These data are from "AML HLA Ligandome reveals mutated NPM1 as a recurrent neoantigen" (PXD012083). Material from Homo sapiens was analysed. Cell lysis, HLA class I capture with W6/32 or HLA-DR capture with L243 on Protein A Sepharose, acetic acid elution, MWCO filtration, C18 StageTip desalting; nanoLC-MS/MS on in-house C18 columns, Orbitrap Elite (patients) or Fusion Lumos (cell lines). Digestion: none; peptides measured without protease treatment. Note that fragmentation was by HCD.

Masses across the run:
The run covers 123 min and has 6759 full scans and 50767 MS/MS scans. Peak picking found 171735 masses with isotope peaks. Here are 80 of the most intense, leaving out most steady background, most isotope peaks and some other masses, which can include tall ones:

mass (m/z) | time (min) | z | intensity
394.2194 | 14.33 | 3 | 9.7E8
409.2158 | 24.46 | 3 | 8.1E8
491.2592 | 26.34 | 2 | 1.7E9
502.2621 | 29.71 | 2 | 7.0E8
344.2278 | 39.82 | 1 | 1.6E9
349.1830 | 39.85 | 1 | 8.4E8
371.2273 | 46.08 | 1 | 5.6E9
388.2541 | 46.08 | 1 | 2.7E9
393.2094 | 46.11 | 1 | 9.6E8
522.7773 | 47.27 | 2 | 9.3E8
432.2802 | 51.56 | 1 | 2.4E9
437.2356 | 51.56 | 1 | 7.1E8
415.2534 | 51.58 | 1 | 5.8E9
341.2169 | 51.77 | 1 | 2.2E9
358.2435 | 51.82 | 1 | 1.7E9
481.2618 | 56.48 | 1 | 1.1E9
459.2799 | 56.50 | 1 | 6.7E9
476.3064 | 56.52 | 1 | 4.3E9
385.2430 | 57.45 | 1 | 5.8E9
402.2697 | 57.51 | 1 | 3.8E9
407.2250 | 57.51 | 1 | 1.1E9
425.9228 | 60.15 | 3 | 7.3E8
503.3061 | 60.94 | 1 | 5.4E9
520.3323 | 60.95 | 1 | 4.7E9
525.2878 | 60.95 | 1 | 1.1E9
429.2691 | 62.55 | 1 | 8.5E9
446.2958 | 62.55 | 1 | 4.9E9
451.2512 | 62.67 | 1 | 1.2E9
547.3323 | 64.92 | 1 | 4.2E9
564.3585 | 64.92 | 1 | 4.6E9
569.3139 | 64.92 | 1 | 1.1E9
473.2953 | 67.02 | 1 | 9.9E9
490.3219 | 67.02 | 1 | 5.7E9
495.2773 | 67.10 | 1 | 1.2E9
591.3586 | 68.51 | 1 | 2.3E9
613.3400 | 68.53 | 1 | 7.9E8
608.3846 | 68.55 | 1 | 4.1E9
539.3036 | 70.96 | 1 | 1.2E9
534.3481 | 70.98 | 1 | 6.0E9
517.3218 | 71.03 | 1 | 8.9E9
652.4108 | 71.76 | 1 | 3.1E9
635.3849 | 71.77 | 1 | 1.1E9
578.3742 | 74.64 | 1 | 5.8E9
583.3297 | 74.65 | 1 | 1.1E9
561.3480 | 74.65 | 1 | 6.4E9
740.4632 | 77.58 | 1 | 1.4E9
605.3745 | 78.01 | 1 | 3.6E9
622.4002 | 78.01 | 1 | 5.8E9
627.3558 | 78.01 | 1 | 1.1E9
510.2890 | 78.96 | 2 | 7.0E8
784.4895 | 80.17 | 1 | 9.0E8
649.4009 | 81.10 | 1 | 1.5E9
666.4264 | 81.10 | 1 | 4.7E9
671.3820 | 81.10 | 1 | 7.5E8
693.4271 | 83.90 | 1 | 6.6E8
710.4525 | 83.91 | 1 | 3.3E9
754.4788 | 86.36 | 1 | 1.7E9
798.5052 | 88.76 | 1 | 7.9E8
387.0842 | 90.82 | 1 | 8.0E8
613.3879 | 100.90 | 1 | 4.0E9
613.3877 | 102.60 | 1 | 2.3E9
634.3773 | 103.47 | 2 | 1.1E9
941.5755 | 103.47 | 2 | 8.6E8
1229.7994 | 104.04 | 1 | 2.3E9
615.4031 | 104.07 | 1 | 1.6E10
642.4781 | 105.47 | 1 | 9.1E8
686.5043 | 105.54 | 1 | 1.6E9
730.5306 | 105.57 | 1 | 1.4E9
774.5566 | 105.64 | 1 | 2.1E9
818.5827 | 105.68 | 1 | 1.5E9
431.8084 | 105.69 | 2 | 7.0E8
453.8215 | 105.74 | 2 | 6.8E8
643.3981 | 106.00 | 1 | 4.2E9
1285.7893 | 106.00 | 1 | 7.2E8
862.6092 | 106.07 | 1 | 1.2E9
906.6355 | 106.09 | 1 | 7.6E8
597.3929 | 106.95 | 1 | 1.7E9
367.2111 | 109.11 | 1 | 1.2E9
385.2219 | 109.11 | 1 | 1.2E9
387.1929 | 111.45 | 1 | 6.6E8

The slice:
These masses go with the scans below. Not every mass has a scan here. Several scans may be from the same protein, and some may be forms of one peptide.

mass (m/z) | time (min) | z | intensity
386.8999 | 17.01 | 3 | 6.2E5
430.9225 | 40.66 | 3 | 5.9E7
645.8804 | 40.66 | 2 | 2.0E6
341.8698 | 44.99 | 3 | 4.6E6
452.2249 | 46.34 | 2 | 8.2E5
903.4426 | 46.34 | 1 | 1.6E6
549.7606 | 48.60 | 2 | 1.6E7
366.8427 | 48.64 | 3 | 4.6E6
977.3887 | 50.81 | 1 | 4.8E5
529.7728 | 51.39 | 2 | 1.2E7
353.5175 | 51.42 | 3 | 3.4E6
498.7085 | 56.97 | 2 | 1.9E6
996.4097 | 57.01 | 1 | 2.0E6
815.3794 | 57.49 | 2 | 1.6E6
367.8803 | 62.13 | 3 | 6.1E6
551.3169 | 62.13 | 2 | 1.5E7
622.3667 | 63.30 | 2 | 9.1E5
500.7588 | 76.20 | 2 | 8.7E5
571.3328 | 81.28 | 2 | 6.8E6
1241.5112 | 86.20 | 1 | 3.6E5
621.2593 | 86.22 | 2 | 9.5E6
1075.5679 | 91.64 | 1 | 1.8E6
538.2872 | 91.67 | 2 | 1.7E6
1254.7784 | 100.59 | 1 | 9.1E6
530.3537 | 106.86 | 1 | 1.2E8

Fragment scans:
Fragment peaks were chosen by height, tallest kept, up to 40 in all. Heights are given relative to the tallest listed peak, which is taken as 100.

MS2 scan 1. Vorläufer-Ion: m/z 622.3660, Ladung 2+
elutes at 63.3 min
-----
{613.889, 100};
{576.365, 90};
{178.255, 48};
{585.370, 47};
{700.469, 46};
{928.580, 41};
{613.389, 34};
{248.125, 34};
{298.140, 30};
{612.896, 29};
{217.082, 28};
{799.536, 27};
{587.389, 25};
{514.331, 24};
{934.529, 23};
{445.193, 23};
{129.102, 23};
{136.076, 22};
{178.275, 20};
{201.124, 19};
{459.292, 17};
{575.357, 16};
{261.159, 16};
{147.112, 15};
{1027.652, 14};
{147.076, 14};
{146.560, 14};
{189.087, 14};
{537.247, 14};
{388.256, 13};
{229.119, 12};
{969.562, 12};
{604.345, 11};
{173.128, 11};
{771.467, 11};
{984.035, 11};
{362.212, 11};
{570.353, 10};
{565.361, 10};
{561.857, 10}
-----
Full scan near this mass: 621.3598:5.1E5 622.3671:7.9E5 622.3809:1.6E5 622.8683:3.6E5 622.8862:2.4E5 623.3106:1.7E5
Interpretation: DTVEVLKAIQK
ID confidence: almost certain
Runners-up: nothing close
From: Nischarin (NISCH, Q9Y2I1)
Peak labels:
-----
{613.889, 100} "?";
{576.365, 90} "?";
{178.255, 48} "?";
{585.370, 47} "?";
{700.469, 46} "y6";
{928.580, 41} "y8";
{613.389, 34} "?";
{248.125, 34} "?";
{298.140, 30} "b3-H2O";
{612.896, 29} "?";
{217.082, 28} "b2";
{799.536, 27} "y7";
{587.389, 25} "y5";
{514.331, 24} "y9²⁺";
{934.529, 23} "?";
{445.193, 23} "b4";
{129.102, 23} "y1-H2O";
{136.076, 22} "?";
{178.275, 20} "?";
{201.124, 19} "?";
{459.292, 17} "y4";
{575.357, 16} "?";
{261.159, 16} "?";
{147.112, 15} "y1";
{1027.652, 14} "y9";
{147.076, 14} "?";
{146.560, 14} "?";
{189.087, 14} "a2";
{537.247, 14} "?";
{388.256, 13} "y3";
{229.119, 12} "?";
{969.562, 12} "b9";
{604.345, 11} "?";
{173.128, 11} "?";
{771.467, 11} "?";
{984.035, 11} "?";
{362.212, 11} "?";
{570.353, 10} "y5-NH3";
{565.361, 10} "?";
{561.857, 10} "?"
-----

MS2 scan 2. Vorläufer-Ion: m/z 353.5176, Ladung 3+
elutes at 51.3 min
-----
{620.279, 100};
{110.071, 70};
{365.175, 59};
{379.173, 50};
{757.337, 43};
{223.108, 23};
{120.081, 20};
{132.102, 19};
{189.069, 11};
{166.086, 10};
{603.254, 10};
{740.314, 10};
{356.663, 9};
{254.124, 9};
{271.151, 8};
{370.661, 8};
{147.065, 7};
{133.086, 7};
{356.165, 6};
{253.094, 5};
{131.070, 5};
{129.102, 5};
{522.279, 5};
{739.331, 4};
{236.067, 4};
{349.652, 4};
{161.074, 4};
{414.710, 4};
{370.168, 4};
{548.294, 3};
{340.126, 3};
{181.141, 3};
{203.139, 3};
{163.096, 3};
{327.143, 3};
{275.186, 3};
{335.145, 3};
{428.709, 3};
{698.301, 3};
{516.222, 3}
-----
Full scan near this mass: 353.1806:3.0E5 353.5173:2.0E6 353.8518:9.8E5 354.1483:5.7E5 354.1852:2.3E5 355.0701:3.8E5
Interpretation: NRFSDHVAL
ID confidence: almost certain
Runners-up: nothing close
From: ATP-dependent RNA helicase A (DHX9, Q08211)
Peak labels:
-----
{620.279, 100} "b5";
{110.071, 70} "imm(H)";
{365.175, 59} "?";
{379.173, 50} "b6²⁺";
{757.337, 43} "b6";
{223.108, 23} "?";
{120.081, 20} "imm(F)";
{132.102, 19} "y1";
{189.069, 11} "?";
{166.086, 10} "?";
{603.254, 10} "b5-NH3";
{740.314, 10} "b6-NH3";
{356.663, 9} "?";
{254.124, 9} "b2-NH3";
{271.151, 8} "b2";
{370.661, 8} "b6-NH3²⁺";
{147.065, 7} "?";
{133.086, 7} "?";
{356.165, 6} "?";
{253.094, 5} "internal DH";
{131.070, 5} "?";
{129.102, 5} "?";
{522.279, 5} "?";
{739.331, 4} "b6-H2O";
{236.067, 4} "?";
{349.652, 4} "?";
{161.074, 4} "?";
{414.710, 4} "?";
{370.168, 4} "b6-H2O²⁺";
{548.294, 3} "?";
{340.126, 3} "internal SDH";
{181.141, 3} "?";
{203.139, 3} "y2";
{163.096, 3} "?";
{327.143, 3} "?";
{275.186, 3} "?";
{335.145, 3} "?";
{428.709, 3} "b7²⁺";
{698.301, 3} "?";
{516.222, 3} "?"
-----

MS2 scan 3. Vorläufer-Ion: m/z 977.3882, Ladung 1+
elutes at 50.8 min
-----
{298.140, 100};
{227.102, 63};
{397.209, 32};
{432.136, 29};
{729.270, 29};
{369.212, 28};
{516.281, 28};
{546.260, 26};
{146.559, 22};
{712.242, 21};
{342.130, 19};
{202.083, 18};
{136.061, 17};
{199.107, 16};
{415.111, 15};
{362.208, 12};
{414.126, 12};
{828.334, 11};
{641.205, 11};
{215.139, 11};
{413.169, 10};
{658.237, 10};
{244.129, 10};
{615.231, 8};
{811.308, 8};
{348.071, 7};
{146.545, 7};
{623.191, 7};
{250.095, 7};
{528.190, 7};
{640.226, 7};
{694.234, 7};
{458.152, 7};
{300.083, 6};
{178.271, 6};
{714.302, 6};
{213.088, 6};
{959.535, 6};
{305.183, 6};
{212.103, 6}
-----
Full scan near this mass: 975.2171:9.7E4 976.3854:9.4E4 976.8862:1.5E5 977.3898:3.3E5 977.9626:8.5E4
Interpretation: NSDDPEAVM
ID confidence: almost certain
Runners-up: nothing close
From: 2-oxoglutarate dehydrogenase complex component E1 (OGDH, Q02218)
Peak labels:
-----
{298.140, 100} "internal PEA";
{227.102, 63} "?";
{397.209, 32} "internal PEAV";
{432.136, 29} "b4";
{729.270, 29} "b7";
{369.212, 28} "?";
{516.281, 28} "?";
{546.260, 26} "y5";
{146.559, 22} "?";
{712.242, 21} "b7-NH3";
{342.130, 19} "internal DPE";
{202.083, 18} "b2";
{136.061, 17} "?";
{199.107, 16} "?";
{415.111, 15} "b4-NH3";
{362.208, 12} "?";
{414.126, 12} "b4-H2O";
{828.334, 11} "b8";
{641.205, 11} "b6-NH3";
{215.139, 11} "?";
{413.169, 10} "internal DPEA";
{658.237, 10} "b6";
{244.129, 10} "?";
{615.231, 8} "?";
{811.308, 8} "b8-NH3";
{348.071, 7} "?";
{146.545, 7} "?";
{623.191, 7} "?";
{250.095, 7} "?";
{528.190, 7} "?";
{640.226, 7} "b6-H2O";
{694.234, 7} "?";
{458.152, 7} "?";
{300.083, 6} "?";
{178.271, 6} "?";
{714.302, 6} "?";
{213.088, 6} "?";
{959.535, 6} "?";
{305.183, 6} "?";
{212.103, 6} "?"
-----

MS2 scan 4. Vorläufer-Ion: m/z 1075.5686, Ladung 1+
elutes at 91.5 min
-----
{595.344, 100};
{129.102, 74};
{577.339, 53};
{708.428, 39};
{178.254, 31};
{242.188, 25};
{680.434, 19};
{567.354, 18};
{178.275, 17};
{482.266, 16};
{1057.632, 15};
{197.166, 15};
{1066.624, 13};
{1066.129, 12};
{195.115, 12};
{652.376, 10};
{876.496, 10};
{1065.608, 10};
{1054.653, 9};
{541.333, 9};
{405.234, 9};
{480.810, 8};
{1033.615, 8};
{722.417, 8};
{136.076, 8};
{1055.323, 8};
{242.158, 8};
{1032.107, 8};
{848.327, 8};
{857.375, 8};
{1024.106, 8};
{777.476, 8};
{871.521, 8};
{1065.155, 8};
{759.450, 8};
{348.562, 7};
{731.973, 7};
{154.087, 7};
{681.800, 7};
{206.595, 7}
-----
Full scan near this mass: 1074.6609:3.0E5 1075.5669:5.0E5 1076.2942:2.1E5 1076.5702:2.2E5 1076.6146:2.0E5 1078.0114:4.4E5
Interpretation: [-17.0265]-QELKLIGEY
ID confidence: highly likely
Runners-up: nothing close
From: Small ribosomal subunit protein uS4 (RPS9, P46781)
Peak labels:
-----
{595.344, 100} "b5";
{129.102, 74} "?";
{577.339, 53} "b5-H2O";
{708.428, 39} "b6";
{178.254, 31} "?";
{242.188, 25} "?";
{680.434, 19} "a6";
{567.354, 18} "a5";
{178.275, 17} "?";
{482.266, 16} "b4";
{1057.632, 15} "?";
{197.166, 15} "?";
{1066.624, 13} "?";
{1066.129, 12} "?";
{195.115, 12} "?";
{652.376, 10} "?";
{876.496, 10} "b8-H2O";
{1065.608, 10} "?";
{1054.653, 9} "?";
{541.333, 9} "?";
{405.234, 9} "?";
{480.810, 8} "?";
{1033.615, 8} "?";
{722.417, 8} "y6";
{136.076, 8} "imm(Y)";
{1055.323, 8} "?";
{242.158, 8} "?";
{1032.107, 8} "?";
{848.327, 8} "?";
{857.375, 8} "?";
{1024.106, 8} "?";
{777.476, 8} "?";
{871.521, 8} "?";
{1065.155, 8} "?";
{759.450, 8} "?";
{348.562, 7} "?";
{731.973, 7} "?";
{154.087, 7} "?";
{681.800, 7} "?";
{206.595, 7} "?"
-----

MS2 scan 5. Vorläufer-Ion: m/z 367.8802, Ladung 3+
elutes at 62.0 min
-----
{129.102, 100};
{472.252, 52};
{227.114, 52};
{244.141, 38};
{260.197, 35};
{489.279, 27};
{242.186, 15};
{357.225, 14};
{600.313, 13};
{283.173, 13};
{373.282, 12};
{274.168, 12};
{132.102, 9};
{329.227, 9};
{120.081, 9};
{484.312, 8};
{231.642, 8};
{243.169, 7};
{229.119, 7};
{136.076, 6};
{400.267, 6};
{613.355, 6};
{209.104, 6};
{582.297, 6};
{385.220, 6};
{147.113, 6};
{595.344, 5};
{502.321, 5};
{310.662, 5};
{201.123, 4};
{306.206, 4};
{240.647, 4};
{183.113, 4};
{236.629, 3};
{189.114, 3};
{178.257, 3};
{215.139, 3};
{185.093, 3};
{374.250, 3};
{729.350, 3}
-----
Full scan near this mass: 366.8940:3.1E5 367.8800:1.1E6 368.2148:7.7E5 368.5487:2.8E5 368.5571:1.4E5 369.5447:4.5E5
Interpretation: SRLDQELKL
ID confidence: almost certain
Runners-up: nothing close
From: Small ribosomal subunit protein uS4 (RPS9, P46781)
Peak labels:
-----
{129.102, 100} "?";
{472.252, 52} "b4";
{227.114, 52} "b2-NH3";
{244.141, 38} "b2";
{260.197, 35} "y2";
{489.279, 27} "?";
{242.186, 15} "y2-H2O";
{357.225, 14} "b3";
{600.313, 13} "b5";
{283.173, 13} "?";
{373.282, 12} "y3";
{274.168, 12} "?";
{132.102, 9} "y1";
{329.227, 9} "a3";
{120.081, 9} "?";
{484.312, 8} "y4-H2O";
{231.642, 8} "?";
{243.169, 7} "y2-NH3";
{229.119, 7} "internal LD";
{136.076, 6} "?";
{400.267, 6} "?";
{613.355, 6} "y5-NH3";
{209.104, 6} "?";
{582.297, 6} "b5-H2O";
{385.220, 6} "internal RLD";
{147.113, 6} "?";
{595.344, 5} "?";
{502.321, 5} "y4";
{310.662, 5} "?";
{201.123, 4} "internal LD-CO";
{306.206, 4} "?";
{240.647, 4} "?";
{183.113, 4} "?";
{236.629, 3} "b4²⁺";
{189.114, 3} "?";
{178.257, 3} "?";
{215.139, 3} "?";
{185.093, 3} "?";
{374.250, 3} "?";
{729.350, 3} "b6"
-----

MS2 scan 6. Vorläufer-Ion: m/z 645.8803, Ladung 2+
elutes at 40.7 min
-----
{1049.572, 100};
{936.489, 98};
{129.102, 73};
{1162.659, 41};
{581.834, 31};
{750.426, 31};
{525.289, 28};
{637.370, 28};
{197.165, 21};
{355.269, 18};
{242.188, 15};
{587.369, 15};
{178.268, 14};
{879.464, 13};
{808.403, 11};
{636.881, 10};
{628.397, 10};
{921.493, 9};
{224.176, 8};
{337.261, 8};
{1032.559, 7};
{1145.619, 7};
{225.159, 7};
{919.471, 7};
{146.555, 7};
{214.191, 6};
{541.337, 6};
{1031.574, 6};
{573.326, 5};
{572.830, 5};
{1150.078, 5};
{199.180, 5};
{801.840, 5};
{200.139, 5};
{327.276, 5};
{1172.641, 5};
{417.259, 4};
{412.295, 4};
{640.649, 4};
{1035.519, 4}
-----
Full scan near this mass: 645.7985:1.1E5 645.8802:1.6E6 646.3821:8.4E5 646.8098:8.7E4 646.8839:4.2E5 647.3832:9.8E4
Interpretation: KLIGEYGLRNK
ID confidence: almost certain
Runners-up: nothing close
From: Small ribosomal subunit protein uS4 (RPS9, P46781)
Peak labels:
-----
{1049.572, 100} "y9";
{936.489, 98} "y8";
{129.102, 73} "y1-H2O";
{1162.659, 41} "y10";
{581.834, 31} "y10²⁺";
{750.426, 31} "y6";
{525.289, 28} "y9²⁺";
{637.370, 28} "prec-NH3²⁺";
{197.165, 21} "?";
{355.269, 18} "b3";
{242.188, 15} "b2";
{587.369, 15} "y5";
{178.268, 14} "?";
{879.464, 13} "y7";
{808.403, 11} "?";
{636.881, 10} "prec-H2O²⁺";
{628.397, 10} "?";
{921.493, 9} "?";
{224.176, 8} "b2-H2O";
{337.261, 8} "b3-H2O";
{1032.559, 7} "y9-NH3";
{1145.619, 7} "y10-NH3";
{225.159, 7} "b2-NH3";
{919.471, 7} "y8-NH3";
{146.555, 7} "?";
{214.191, 6} "a2";
{541.337, 6} "b5";
{1031.574, 6} "y9-H2O";
{573.326, 5} "y10-NH3²⁺";
{572.830, 5} "b10²⁺";
{1150.078, 5} "?";
{199.180, 5} "?";
{801.840, 5} "?";
{200.139, 5} "?";
{327.276, 5} "a3";
{1172.641, 5} "?";
{417.259, 4} "y3";
{412.295, 4} "b4";
{640.649, 4} "?";
{1035.519, 4} "?"
-----

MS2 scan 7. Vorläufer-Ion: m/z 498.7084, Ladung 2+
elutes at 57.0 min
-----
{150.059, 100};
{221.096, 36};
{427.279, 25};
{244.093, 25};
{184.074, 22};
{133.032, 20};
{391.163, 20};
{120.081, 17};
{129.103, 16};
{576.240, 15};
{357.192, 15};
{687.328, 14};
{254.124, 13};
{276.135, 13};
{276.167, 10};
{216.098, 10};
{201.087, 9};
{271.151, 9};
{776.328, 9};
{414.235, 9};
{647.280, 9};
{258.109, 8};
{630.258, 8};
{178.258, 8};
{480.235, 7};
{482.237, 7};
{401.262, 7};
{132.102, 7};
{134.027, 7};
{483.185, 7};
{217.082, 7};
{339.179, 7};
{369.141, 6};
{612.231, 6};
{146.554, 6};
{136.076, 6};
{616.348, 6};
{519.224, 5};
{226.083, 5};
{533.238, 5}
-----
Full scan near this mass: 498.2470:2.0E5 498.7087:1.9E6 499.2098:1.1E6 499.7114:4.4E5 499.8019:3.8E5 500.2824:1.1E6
Interpretation: NEFQGAEAM
ID confidence: almost certain
Runners-up: nothing close
From: Choline kinase alpha (CHKA, P35790)
Peak labels:
-----
{150.059, 100} "y1";
{221.096, 36} "y2";
{427.279, 25} "?";
{244.093, 25} "b2";
{184.074, 22} "?";
{133.032, 20} "?";
{391.163, 20} "b3";
{120.081, 17} "imm(F)";
{129.103, 16} "?";
{576.240, 15} "b5";
{357.192, 15} "?";
{687.328, 14} "?";
{254.124, 13} "?";
{276.135, 13} "internal FQ";
{276.167, 10} "?";
{216.098, 10} "a2";
{201.087, 9} "internal AE";
{271.151, 9} "?";
{776.328, 9} "b7";
{414.235, 9} "?";
{647.280, 9} "b6";
{258.109, 8} "internal GAE";
{630.258, 8} "b6-NH3";
{178.258, 8} "?";
{480.235, 7} "?";
{482.237, 7} "?";
{401.262, 7} "?";
{132.102, 7} "?";
{134.027, 7} "?";
{483.185, 7} "?";
{217.082, 7} "?";
{339.179, 7} "?";
{369.141, 6} "?";
{612.231, 6} "?";
{146.554, 6} "?";
{136.076, 6} "?";
{616.348, 6} "?";
{519.224, 5} "b4";
{226.083, 5} "b2-H2O";
{533.238, 5} "?"
-----

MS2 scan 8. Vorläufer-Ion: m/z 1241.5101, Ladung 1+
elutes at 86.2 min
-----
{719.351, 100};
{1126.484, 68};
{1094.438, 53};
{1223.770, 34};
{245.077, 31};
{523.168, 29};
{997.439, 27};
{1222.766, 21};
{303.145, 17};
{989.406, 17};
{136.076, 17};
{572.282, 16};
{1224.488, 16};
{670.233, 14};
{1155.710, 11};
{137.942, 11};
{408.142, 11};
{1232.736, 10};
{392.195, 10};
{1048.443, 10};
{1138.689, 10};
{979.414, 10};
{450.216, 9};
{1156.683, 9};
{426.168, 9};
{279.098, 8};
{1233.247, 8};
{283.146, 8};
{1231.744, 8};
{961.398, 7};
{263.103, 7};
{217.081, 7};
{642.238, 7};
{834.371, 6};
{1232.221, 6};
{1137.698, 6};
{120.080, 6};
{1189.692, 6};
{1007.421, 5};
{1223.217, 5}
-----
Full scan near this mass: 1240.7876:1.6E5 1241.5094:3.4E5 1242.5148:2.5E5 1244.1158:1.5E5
Interpretation: DEYDFYRSF
ID confidence: almost certain
Runners-up: nothing close
From: Exosome complex component 10 (EXOSC10, Q01780)
Peak labels:
-----
{719.351, 100} "y5";
{1126.484, 68} "y8";
{1094.438, 53} "?";
{1223.770, 34} "?";
{245.077, 31} "b2";
{523.168, 29} "b4";
{997.439, 27} "y7";
{1222.766, 21} "?";
{303.145, 17} "?";
{989.406, 17} "b7";
{136.076, 17} "imm(Y)";
{572.282, 16} "y4";
{1224.488, 16} "prec-NH3";
{670.233, 14} "b5";
{1155.710, 11} "?";
{137.942, 11} "?";
{408.142, 11} "b3";
{1232.736, 10} "?";
{392.195, 10} "?";
{1048.443, 10} "?";
{1138.689, 10} "?";
{979.414, 10} "?";
{450.216, 9} "?";
{1156.683, 9} "?";
{426.168, 9} "internal YDF";
{279.098, 8} "internal YD";
{1233.247, 8} "?";
{283.146, 8} "?";
{1231.744, 8} "?";
{961.398, 7} "a7";
{263.103, 7} "internal DF";
{217.081, 7} "a2";
{642.238, 7} "a5";
{834.371, 6} "y6";
{1232.221, 6} "?";
{1137.698, 6} "?";
{120.080, 6} "imm(F)";
{1189.692, 6} "?";
{1007.421, 5} "?";
{1223.217, 5} "?"
-----

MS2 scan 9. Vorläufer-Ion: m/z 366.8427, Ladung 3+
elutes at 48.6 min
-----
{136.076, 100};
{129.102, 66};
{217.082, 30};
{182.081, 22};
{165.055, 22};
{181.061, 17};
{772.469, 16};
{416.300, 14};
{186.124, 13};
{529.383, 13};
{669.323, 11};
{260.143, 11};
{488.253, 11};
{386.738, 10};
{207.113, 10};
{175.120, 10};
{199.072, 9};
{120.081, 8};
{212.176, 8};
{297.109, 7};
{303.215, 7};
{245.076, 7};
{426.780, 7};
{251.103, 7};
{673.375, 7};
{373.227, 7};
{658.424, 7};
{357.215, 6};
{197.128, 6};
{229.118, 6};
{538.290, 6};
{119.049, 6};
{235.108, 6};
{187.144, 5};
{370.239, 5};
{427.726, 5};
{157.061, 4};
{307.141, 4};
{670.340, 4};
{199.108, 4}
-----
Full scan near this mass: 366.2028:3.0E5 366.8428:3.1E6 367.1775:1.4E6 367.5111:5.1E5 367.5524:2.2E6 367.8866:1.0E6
Interpretation: DEGKMKLDY
ID confidence: almost certain
Runners-up: nothing close
From: Small ribosomal subunit protein uS4 (RPS9, P46781)
Peak labels:
-----
{136.076, 100} "imm(Y)";
{129.102, 66} "?";
{217.082, 30} "a2";
{182.081, 22} "y1";
{165.055, 22} "?";
{181.061, 17} "?";
{772.469, 16} "?";
{416.300, 14} "?";
{186.124, 13} "?";
{529.383, 13} "?";
{669.323, 11} "y5";
{260.143, 11} "?";
{488.253, 11} "internal MKLD";
{386.738, 10} "?";
{207.113, 10} "?";
{175.120, 10} "?";
{199.072, 9} "?";
{120.081, 8} "?";
{212.176, 8} "?";
{297.109, 7} "y2";
{303.215, 7} "?";
{245.076, 7} "b2";
{426.780, 7} "?";
{251.103, 7} "?";
{673.375, 7} "?";
{373.227, 7} "internal MKL";
{658.424, 7} "?";
{357.215, 6} "internal KLD";
{197.128, 6} "?";
{229.118, 6} "?";
{538.290, 6} "y4";
{119.049, 6} "?";
{235.108, 6} "?";
{187.144, 5} "?";
{370.239, 5} "?";
{427.726, 5} "y7²⁺";
{157.061, 4} "?";
{307.141, 4} "?";
{670.340, 4} "?";
{199.108, 4} "?"
-----
Another precursor seems to contribute: NTINEIIKR, charge 3, m/z 367.55; its peaks: y1 175.120, y2 303.215, y3 416.300, y4 529.383, y5 658.424, y6 772.469

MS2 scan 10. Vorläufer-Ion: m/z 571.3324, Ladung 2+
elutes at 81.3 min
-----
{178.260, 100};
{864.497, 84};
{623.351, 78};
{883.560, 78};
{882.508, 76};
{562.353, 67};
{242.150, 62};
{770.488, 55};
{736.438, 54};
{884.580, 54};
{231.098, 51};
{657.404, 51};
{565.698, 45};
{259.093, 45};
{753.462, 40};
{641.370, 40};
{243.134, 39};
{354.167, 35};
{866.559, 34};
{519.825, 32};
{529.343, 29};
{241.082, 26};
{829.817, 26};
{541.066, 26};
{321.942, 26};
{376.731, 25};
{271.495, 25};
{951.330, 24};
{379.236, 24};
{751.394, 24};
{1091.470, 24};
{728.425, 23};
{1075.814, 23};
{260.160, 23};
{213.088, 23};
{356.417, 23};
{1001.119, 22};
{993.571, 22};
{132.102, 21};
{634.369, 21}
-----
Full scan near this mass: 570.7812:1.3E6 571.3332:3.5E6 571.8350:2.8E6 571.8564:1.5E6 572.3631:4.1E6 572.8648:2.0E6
Interpretation: EELLRLQQL
ID confidence: almost certain
Runners-up: nothing close
From: Differentially expressed in FDCP 6 homolog (DEF6, Q9H4E7)
Peak labels:
-----
{178.260, 100} "?";
{864.497, 84} "b7-H2O";
{623.351, 78} "b5-H2O";
{883.560, 78} "y7";
{882.508, 76} "b7";
{562.353, 67} "?";
{242.150, 62} "y2-H2O";
{770.488, 55} "y6";
{736.438, 54} "b6-H2O";
{884.580, 54} "?";
{231.098, 51} "a2";
{657.404, 51} "y5";
{565.698, 45} "?";
{259.093, 45} "b2";
{753.462, 40} "y6-NH3";
{641.370, 40} "b5";
{243.134, 39} "y2-NH3";
{354.167, 35} "b3-H2O";
{866.559, 34} "y7-NH3";
{519.825, 32} "?";
{529.343, 29} "?";
{241.082, 26} "b2-H2O";
{829.817, 26} "?";
{541.066, 26} "?";
{321.942, 26} "?";
{376.731, 25} "?";
{271.495, 25} "?";
{951.330, 24} "?";
{379.236, 24} "?";
{751.394, 24} "?";
{1091.470, 24} "?";
{728.425, 23} "?";
{1075.814, 23} "?";
{260.160, 23} "y2";
{213.088, 23} "?";
{356.417, 23} "?";
{1001.119, 22} "?";
{993.571, 22} "?";
{132.102, 21} "y1";
{634.369, 21} "?"
-----

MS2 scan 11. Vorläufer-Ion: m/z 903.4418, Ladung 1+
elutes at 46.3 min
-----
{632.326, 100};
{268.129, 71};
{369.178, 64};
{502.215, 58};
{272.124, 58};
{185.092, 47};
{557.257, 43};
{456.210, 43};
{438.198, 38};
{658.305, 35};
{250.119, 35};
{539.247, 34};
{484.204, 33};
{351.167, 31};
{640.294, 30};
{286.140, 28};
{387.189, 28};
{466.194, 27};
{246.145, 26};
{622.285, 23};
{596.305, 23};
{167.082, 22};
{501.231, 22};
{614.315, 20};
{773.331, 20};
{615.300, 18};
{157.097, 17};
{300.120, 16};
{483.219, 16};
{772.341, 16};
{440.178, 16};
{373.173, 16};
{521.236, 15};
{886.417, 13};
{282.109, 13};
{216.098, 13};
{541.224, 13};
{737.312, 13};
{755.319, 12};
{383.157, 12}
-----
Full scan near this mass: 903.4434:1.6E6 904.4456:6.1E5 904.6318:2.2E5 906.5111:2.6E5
Interpretation: VGDPSTTNL
ID confidence: almost certain
Runners-up: nothing close
From: U2 snRNP-associated SURP motif-containing protein (U2SURP, O15042)
Peak labels:
-----
{632.326, 100} "y6";
{268.129, 71} "internal PST-H2O";
{369.178, 64} "b4";
{502.215, 58} "?";
{272.124, 58} "b3";
{185.092, 47} "internal PS";
{557.257, 43} "b6";
{456.210, 43} "b5";
{438.198, 38} "b5-H2O";
{658.305, 35} "b7";
{250.119, 35} "?";
{539.247, 34} "b6-H2O";
{484.204, 33} "?";
{351.167, 31} "b4-H2O";
{640.294, 30} "b7-H2O";
{286.140, 28} "internal PST";
{387.189, 28} "internal PSTT";
{466.194, 27} "?";
{246.145, 26} "y2";
{622.285, 23} "?";
{596.305, 23} "?";
{167.082, 22} "internal PS-H2O";
{501.231, 22} "internal PSTTN";
{614.315, 20} "y6-H2O";
{773.331, 20} "?";
{615.300, 18} "y6-NH3";
{157.097, 17} "b2";
{300.120, 16} "internal DPS";
{483.219, 16} "?";
{772.341, 16} "b8";
{440.178, 16} "?";
{373.173, 16} "?";
{521.236, 15} "?";
{886.417, 13} "prec-NH3";
{282.109, 13} "internal DPS-H2O";
{216.098, 13} "internal TN";
{541.224, 13} "?";
{737.312, 13} "?";
{755.319, 12} "b8-NH3";
{383.157, 12} "?"
-----

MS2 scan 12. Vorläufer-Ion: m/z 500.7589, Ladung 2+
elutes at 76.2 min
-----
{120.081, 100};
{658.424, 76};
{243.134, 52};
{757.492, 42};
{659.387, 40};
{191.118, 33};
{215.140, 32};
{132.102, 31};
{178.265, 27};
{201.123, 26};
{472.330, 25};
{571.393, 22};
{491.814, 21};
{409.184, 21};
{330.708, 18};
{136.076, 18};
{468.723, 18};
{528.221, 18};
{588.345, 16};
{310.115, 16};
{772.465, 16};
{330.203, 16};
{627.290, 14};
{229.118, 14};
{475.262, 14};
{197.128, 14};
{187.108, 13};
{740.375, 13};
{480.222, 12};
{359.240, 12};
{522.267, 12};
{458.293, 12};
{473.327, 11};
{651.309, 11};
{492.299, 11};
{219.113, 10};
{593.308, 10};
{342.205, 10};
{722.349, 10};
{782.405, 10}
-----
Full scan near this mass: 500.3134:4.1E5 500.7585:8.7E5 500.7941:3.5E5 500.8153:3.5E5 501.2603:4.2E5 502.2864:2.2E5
Interpretation: FADGHVLEL
ID confidence: highly likely
Runners-up: nothing close
From: Nischarin (NISCH, Q9Y2I1)
Peak labels:
-----
{120.081, 100} "imm(F)";
{658.424, 76} "?";
{243.134, 52} "y2-H2O";
{757.492, 42} "?";
{659.387, 40} "?";
{191.118, 33} "a2";
{215.140, 32} "?";
{132.102, 31} "y1";
{178.265, 27} "?";
{201.123, 26} "?";
{472.330, 25} "?";
{571.393, 22} "?";
{491.814, 21} "?";
{409.184, 21} "internal DGHV";
{330.708, 18} "?";
{136.076, 18} "?";
{468.723, 18} "?";
{528.221, 18} "b5";
{588.345, 16} "?";
{310.115, 16} "internal DGH";
{772.465, 16} "?";
{330.203, 16} "?";
{627.290, 14} "b6";
{229.118, 14} "?";
{475.262, 14} "?";
{197.128, 14} "?";
{187.108, 13} "?";
{740.375, 13} "b7";
{480.222, 12} "?";
{359.240, 12} "?";
{522.267, 12} "?";
{458.293, 12} "?";
{473.327, 11} "?";
{651.309, 11} "?";
{492.299, 11} "?";
{219.113, 10} "b2";
{593.308, 10} "?";
{342.205, 10} "internal VLE";
{722.349, 10} "?";
{782.405, 10} "y7"
-----

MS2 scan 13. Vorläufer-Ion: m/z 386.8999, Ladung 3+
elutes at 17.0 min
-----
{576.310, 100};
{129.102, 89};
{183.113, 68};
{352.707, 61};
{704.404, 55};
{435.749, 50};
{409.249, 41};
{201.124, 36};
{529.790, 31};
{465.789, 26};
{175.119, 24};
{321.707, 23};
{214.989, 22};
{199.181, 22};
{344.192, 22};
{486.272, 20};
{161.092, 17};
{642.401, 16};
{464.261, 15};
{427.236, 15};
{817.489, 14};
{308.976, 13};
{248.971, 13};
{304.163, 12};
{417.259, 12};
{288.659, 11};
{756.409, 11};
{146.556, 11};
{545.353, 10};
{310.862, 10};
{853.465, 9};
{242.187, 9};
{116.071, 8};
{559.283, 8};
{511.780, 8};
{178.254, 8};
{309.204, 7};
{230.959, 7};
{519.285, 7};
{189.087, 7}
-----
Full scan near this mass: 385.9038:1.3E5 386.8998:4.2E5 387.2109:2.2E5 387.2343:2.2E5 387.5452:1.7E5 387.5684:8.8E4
Interpretation: EVILKGSKER
ID confidence: almost certain
Runners-up: nothing close
From: Kinesin-like protein KIF24 (KIF24, Q5T7B8)
Peak labels:
-----
{576.310, 100} "y5";
{129.102, 89} "?";
{183.113, 68} "?";
{352.707, 61} "y6²⁺";
{704.404, 55} "y6";
{435.749, 50} "?";
{409.249, 41} "y7²⁺";
{201.124, 36} "a2";
{529.790, 31} "?";
{465.789, 26} "y8²⁺";
{175.119, 24} "y1";
{321.707, 23} "?";
{214.989, 22} "?";
{199.181, 22} "?";
{344.192, 22} "y6-NH3²⁺";
{486.272, 20} "?";
{161.092, 17} "?";
{642.401, 16} "?";
{464.261, 15} "?";
{427.236, 15} "?";
{817.489, 14} "y7";
{308.976, 13} "?";
{248.971, 13} "?";
{304.163, 12} "y2";
{417.259, 12} "?";
{288.659, 11} "y5²⁺";
{756.409, 11} "?";
{146.556, 11} "?";
{545.353, 10} "?";
{310.862, 10} "y8³⁺";
{853.465, 9} "?";
{242.187, 9} "internal LK";
{116.071, 8} "?";
{559.283, 8} "y5-NH3";
{511.780, 8} "?";
{178.254, 8} "?";
{309.204, 7} "?";
{230.959, 7} "?";
{519.285, 7} "y4";
{189.087, 7} "?"
-----

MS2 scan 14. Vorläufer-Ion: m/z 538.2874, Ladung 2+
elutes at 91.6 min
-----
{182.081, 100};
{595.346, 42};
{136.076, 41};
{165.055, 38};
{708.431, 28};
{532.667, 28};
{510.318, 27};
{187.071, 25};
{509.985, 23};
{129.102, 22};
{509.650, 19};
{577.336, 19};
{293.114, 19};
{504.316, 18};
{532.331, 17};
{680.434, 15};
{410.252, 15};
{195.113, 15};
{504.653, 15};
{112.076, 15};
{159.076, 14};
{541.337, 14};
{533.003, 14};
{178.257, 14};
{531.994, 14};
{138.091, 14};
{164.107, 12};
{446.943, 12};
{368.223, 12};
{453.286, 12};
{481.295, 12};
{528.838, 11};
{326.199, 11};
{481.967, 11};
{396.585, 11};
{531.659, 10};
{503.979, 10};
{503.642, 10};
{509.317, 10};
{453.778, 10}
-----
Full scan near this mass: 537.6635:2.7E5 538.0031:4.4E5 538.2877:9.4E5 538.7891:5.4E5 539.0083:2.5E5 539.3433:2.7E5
Interpretation: [-17.0265]-QELKLIGEY
ID confidence: highly likely
Runners-up: nothing close
From: Small ribosomal subunit protein uS4 (RPS9, P46781)
Peak labels:
-----
{182.081, 100} "y1";
{595.346, 42} "b5";
{136.076, 41} "imm(Y)";
{165.055, 38} "?";
{708.431, 28} "b6";
{532.667, 28} "?";
{510.318, 27} "?";
{187.071, 25} "?";
{509.985, 23} "?";
{129.102, 22} "?";
{509.650, 19} "?";
{577.336, 19} "b5-H2O";
{293.114, 19} "y2-H2O";
{504.316, 18} "?";
{532.331, 17} "?";
{680.434, 15} "a6";
{410.252, 15} "?";
{195.113, 15} "?";
{504.653, 15} "?";
{112.076, 15} "?";
{159.076, 14} "?";
{541.337, 14} "?";
{533.003, 14} "?";
{178.257, 14} "?";
{531.994, 14} "?";
{138.091, 14} "?";
{164.107, 12} "?";
{446.943, 12} "?";
{368.223, 12} "?";
{453.286, 12} "?";
{481.295, 12} "?";
{528.838, 11} "?";
{326.199, 11} "?";
{481.967, 11} "?";
{396.585, 11} "?";
{531.659, 10} "?";
{503.979, 10} "?";
{503.642, 10} "?";
{509.317, 10} "?";
{453.778, 10} "?"
-----

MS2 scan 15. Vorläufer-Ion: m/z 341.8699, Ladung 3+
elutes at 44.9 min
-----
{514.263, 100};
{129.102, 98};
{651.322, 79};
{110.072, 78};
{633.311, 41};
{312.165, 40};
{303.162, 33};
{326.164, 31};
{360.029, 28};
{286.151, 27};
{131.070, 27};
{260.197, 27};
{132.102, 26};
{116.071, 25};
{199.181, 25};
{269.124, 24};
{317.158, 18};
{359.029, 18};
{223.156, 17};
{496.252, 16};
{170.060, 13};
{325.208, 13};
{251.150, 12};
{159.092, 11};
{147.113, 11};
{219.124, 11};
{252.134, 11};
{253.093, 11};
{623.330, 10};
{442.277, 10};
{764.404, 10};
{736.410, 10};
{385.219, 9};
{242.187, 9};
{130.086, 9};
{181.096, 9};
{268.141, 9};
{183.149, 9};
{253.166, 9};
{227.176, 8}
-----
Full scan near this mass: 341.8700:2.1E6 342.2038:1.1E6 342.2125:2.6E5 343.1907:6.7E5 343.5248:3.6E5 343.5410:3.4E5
Interpretation: ERVEHIKL
ID confidence: more likely than not
Runners-up: ERIDHIKL (less likely)
From: Methylcrotonoyl-CoA carboxylase beta chain, mitochondrial (MCCC2, Q9HCC0), if the peptide is right
Peak labels, taking the likeliest candidate:
-----
{514.263, 100} "b4";
{129.102, 98} "?";
{651.322, 79} "b5";
{110.072, 78} "imm(H)";
{633.311, 41} "b5-H2O";
{312.165, 40} "?";
{303.162, 33} "?";
{326.164, 31} "b5²⁺";
{360.029, 28} "?";
{286.151, 27} "b2";
{131.070, 27} "?";
{260.197, 27} "y2";
{132.102, 26} "y1";
{116.071, 25} "?";
{199.181, 25} "?";
{269.124, 24} "b2-NH3";
{317.158, 18} "b5-H2O²⁺";
{359.029, 18} "?";
{223.156, 17} "internal HI-CO";
{496.252, 16} "b4-H2O";
{170.060, 13} "?";
{325.208, 13} "?";
{251.150, 12} "internal HI";
{159.092, 11} "?";
{147.113, 11} "?";
{219.124, 11} "?";
{252.134, 11} "?";
{253.093, 11} "?";
{623.330, 10} "a5";
{442.277, 10} "?";
{764.404, 10} "b6";
{736.410, 10} "a6";
{385.219, 9} "b3";
{242.187, 9} "y2-H2O";
{130.086, 9} "?";
{181.096, 9} "?";
{268.141, 9} "b2-H2O";
{183.149, 9} "?";
{253.166, 9} "?";
{227.176, 8} "?"
-----

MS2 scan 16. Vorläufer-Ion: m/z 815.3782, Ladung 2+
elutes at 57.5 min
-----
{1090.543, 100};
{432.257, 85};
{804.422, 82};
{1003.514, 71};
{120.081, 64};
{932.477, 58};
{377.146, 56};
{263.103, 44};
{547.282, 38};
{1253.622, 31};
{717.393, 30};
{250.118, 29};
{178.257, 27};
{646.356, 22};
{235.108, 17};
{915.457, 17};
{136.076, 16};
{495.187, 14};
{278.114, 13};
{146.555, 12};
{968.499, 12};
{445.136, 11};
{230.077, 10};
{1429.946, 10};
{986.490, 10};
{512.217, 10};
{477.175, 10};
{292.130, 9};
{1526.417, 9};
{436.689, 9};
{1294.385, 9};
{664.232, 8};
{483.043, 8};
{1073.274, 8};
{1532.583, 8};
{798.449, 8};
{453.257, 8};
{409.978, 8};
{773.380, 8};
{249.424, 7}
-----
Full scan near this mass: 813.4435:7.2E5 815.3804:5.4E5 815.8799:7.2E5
Interpretation: FDNYSAQSAVDGRTV
ID confidence: almost certain
Runners-up: nothing close
From: Rho-related GTP-binding protein RhoG (RHOG, P84095)
Peak labels:
-----
{1090.543, 100} "y11";
{432.257, 85} "y4";
{804.422, 82} "y8";
{1003.514, 71} "y10";
{120.081, 64} "imm(F)";
{932.477, 58} "y9";
{377.146, 56} "b3";
{263.103, 44} "b2";
{547.282, 38} "y5";
{1253.622, 31} "y12";
{717.393, 30} "y7";
{250.118, 29} "internal NY-CO";
{178.257, 27} "?";
{646.356, 22} "y6";
{235.108, 17} "a2";
{915.457, 17} "y9-NH3";
{136.076, 16} "imm(Y)";
{495.187, 14} "?";
{278.114, 13} "internal NY";
{146.555, 12} "?";
{968.499, 12} "?";
{445.136, 11} "?";
{230.077, 10} "internal DN";
{1429.946, 10} "?";
{986.490, 10} "y10-NH3";
{512.217, 10} "?";
{477.175, 10} "?";
{292.130, 9} "?";
{1526.417, 9} "?";
{436.689, 9} "?";
{1294.385, 9} "?";
{664.232, 8} "?";
{483.043, 8} "?";
{1073.274, 8} "?";
{1532.583, 8} "?";
{798.449, 8} "?";
{453.257, 8} "?";
{409.978, 8} "?";
{773.380, 8} "?";
{249.424, 7} "?"
-----

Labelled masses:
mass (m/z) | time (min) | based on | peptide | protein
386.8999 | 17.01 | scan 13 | EVILKGSKER | KIF24
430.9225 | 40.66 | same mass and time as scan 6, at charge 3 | KLIGEYGLRNK | RPS9
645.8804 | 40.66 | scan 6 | KLIGEYGLRNK | RPS9
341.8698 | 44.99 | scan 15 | ERVEHIKL (uncertain) | MCCC2, if the peptide is right
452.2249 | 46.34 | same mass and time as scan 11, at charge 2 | VGDPSTTNL | U2SURP
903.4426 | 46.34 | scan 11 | VGDPSTTNL | U2SURP
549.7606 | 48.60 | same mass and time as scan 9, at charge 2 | DEGKMKLDY | RPS9
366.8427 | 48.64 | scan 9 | DEGKMKLDY | RPS9
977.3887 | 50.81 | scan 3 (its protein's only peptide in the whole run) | NSDDPEAVM | OGDH (rests on one peptide)
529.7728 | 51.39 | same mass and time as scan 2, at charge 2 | NRFSDHVAL | DHX9
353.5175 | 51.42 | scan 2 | NRFSDHVAL | DHX9
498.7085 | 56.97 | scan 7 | NEFQGAEAM | CHKA
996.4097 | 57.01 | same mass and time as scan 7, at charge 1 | NEFQGAEAM | CHKA
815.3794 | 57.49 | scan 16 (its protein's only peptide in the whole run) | FDNYSAQSAVDGRTV | RHOG (rests on one peptide)
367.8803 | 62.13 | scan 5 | SRLDQELKL | RPS9
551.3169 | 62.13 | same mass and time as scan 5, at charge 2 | SRLDQELKL | RPS9
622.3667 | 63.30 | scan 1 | DTVEVLKAIQK | NISCH
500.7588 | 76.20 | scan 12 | FADGHVLEL | NISCH
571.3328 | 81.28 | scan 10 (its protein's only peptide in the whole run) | EELLRLQQL | DEF6 (rests on one peptide)
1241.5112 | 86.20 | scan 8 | DEYDFYRSF | EXOSC10
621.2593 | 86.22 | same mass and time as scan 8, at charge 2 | DEYDFYRSF | EXOSC10
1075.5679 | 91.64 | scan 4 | [-17.0265]-QELKLIGEY | RPS9
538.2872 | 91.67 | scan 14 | [-17.0265]-QELKLIGEY | RPS9
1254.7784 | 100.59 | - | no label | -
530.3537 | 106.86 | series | likely an ethoxylated polymer, in a series 44.026 Da apart in neutral mass | -

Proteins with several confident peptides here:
- Scans 1 and 12: 2 peptides of Nischarin (NISCH, Q9Y2I1). These scans cover residues 448-458 and 966-974 of its 1504 residues.
- Scans 4, 5, 6, 9 and 14: 4 peptides of Small ribosomal subunit protein uS4 (RPS9, P46781). These scans cover residues 23-40 and 88-96 of its 194 residues.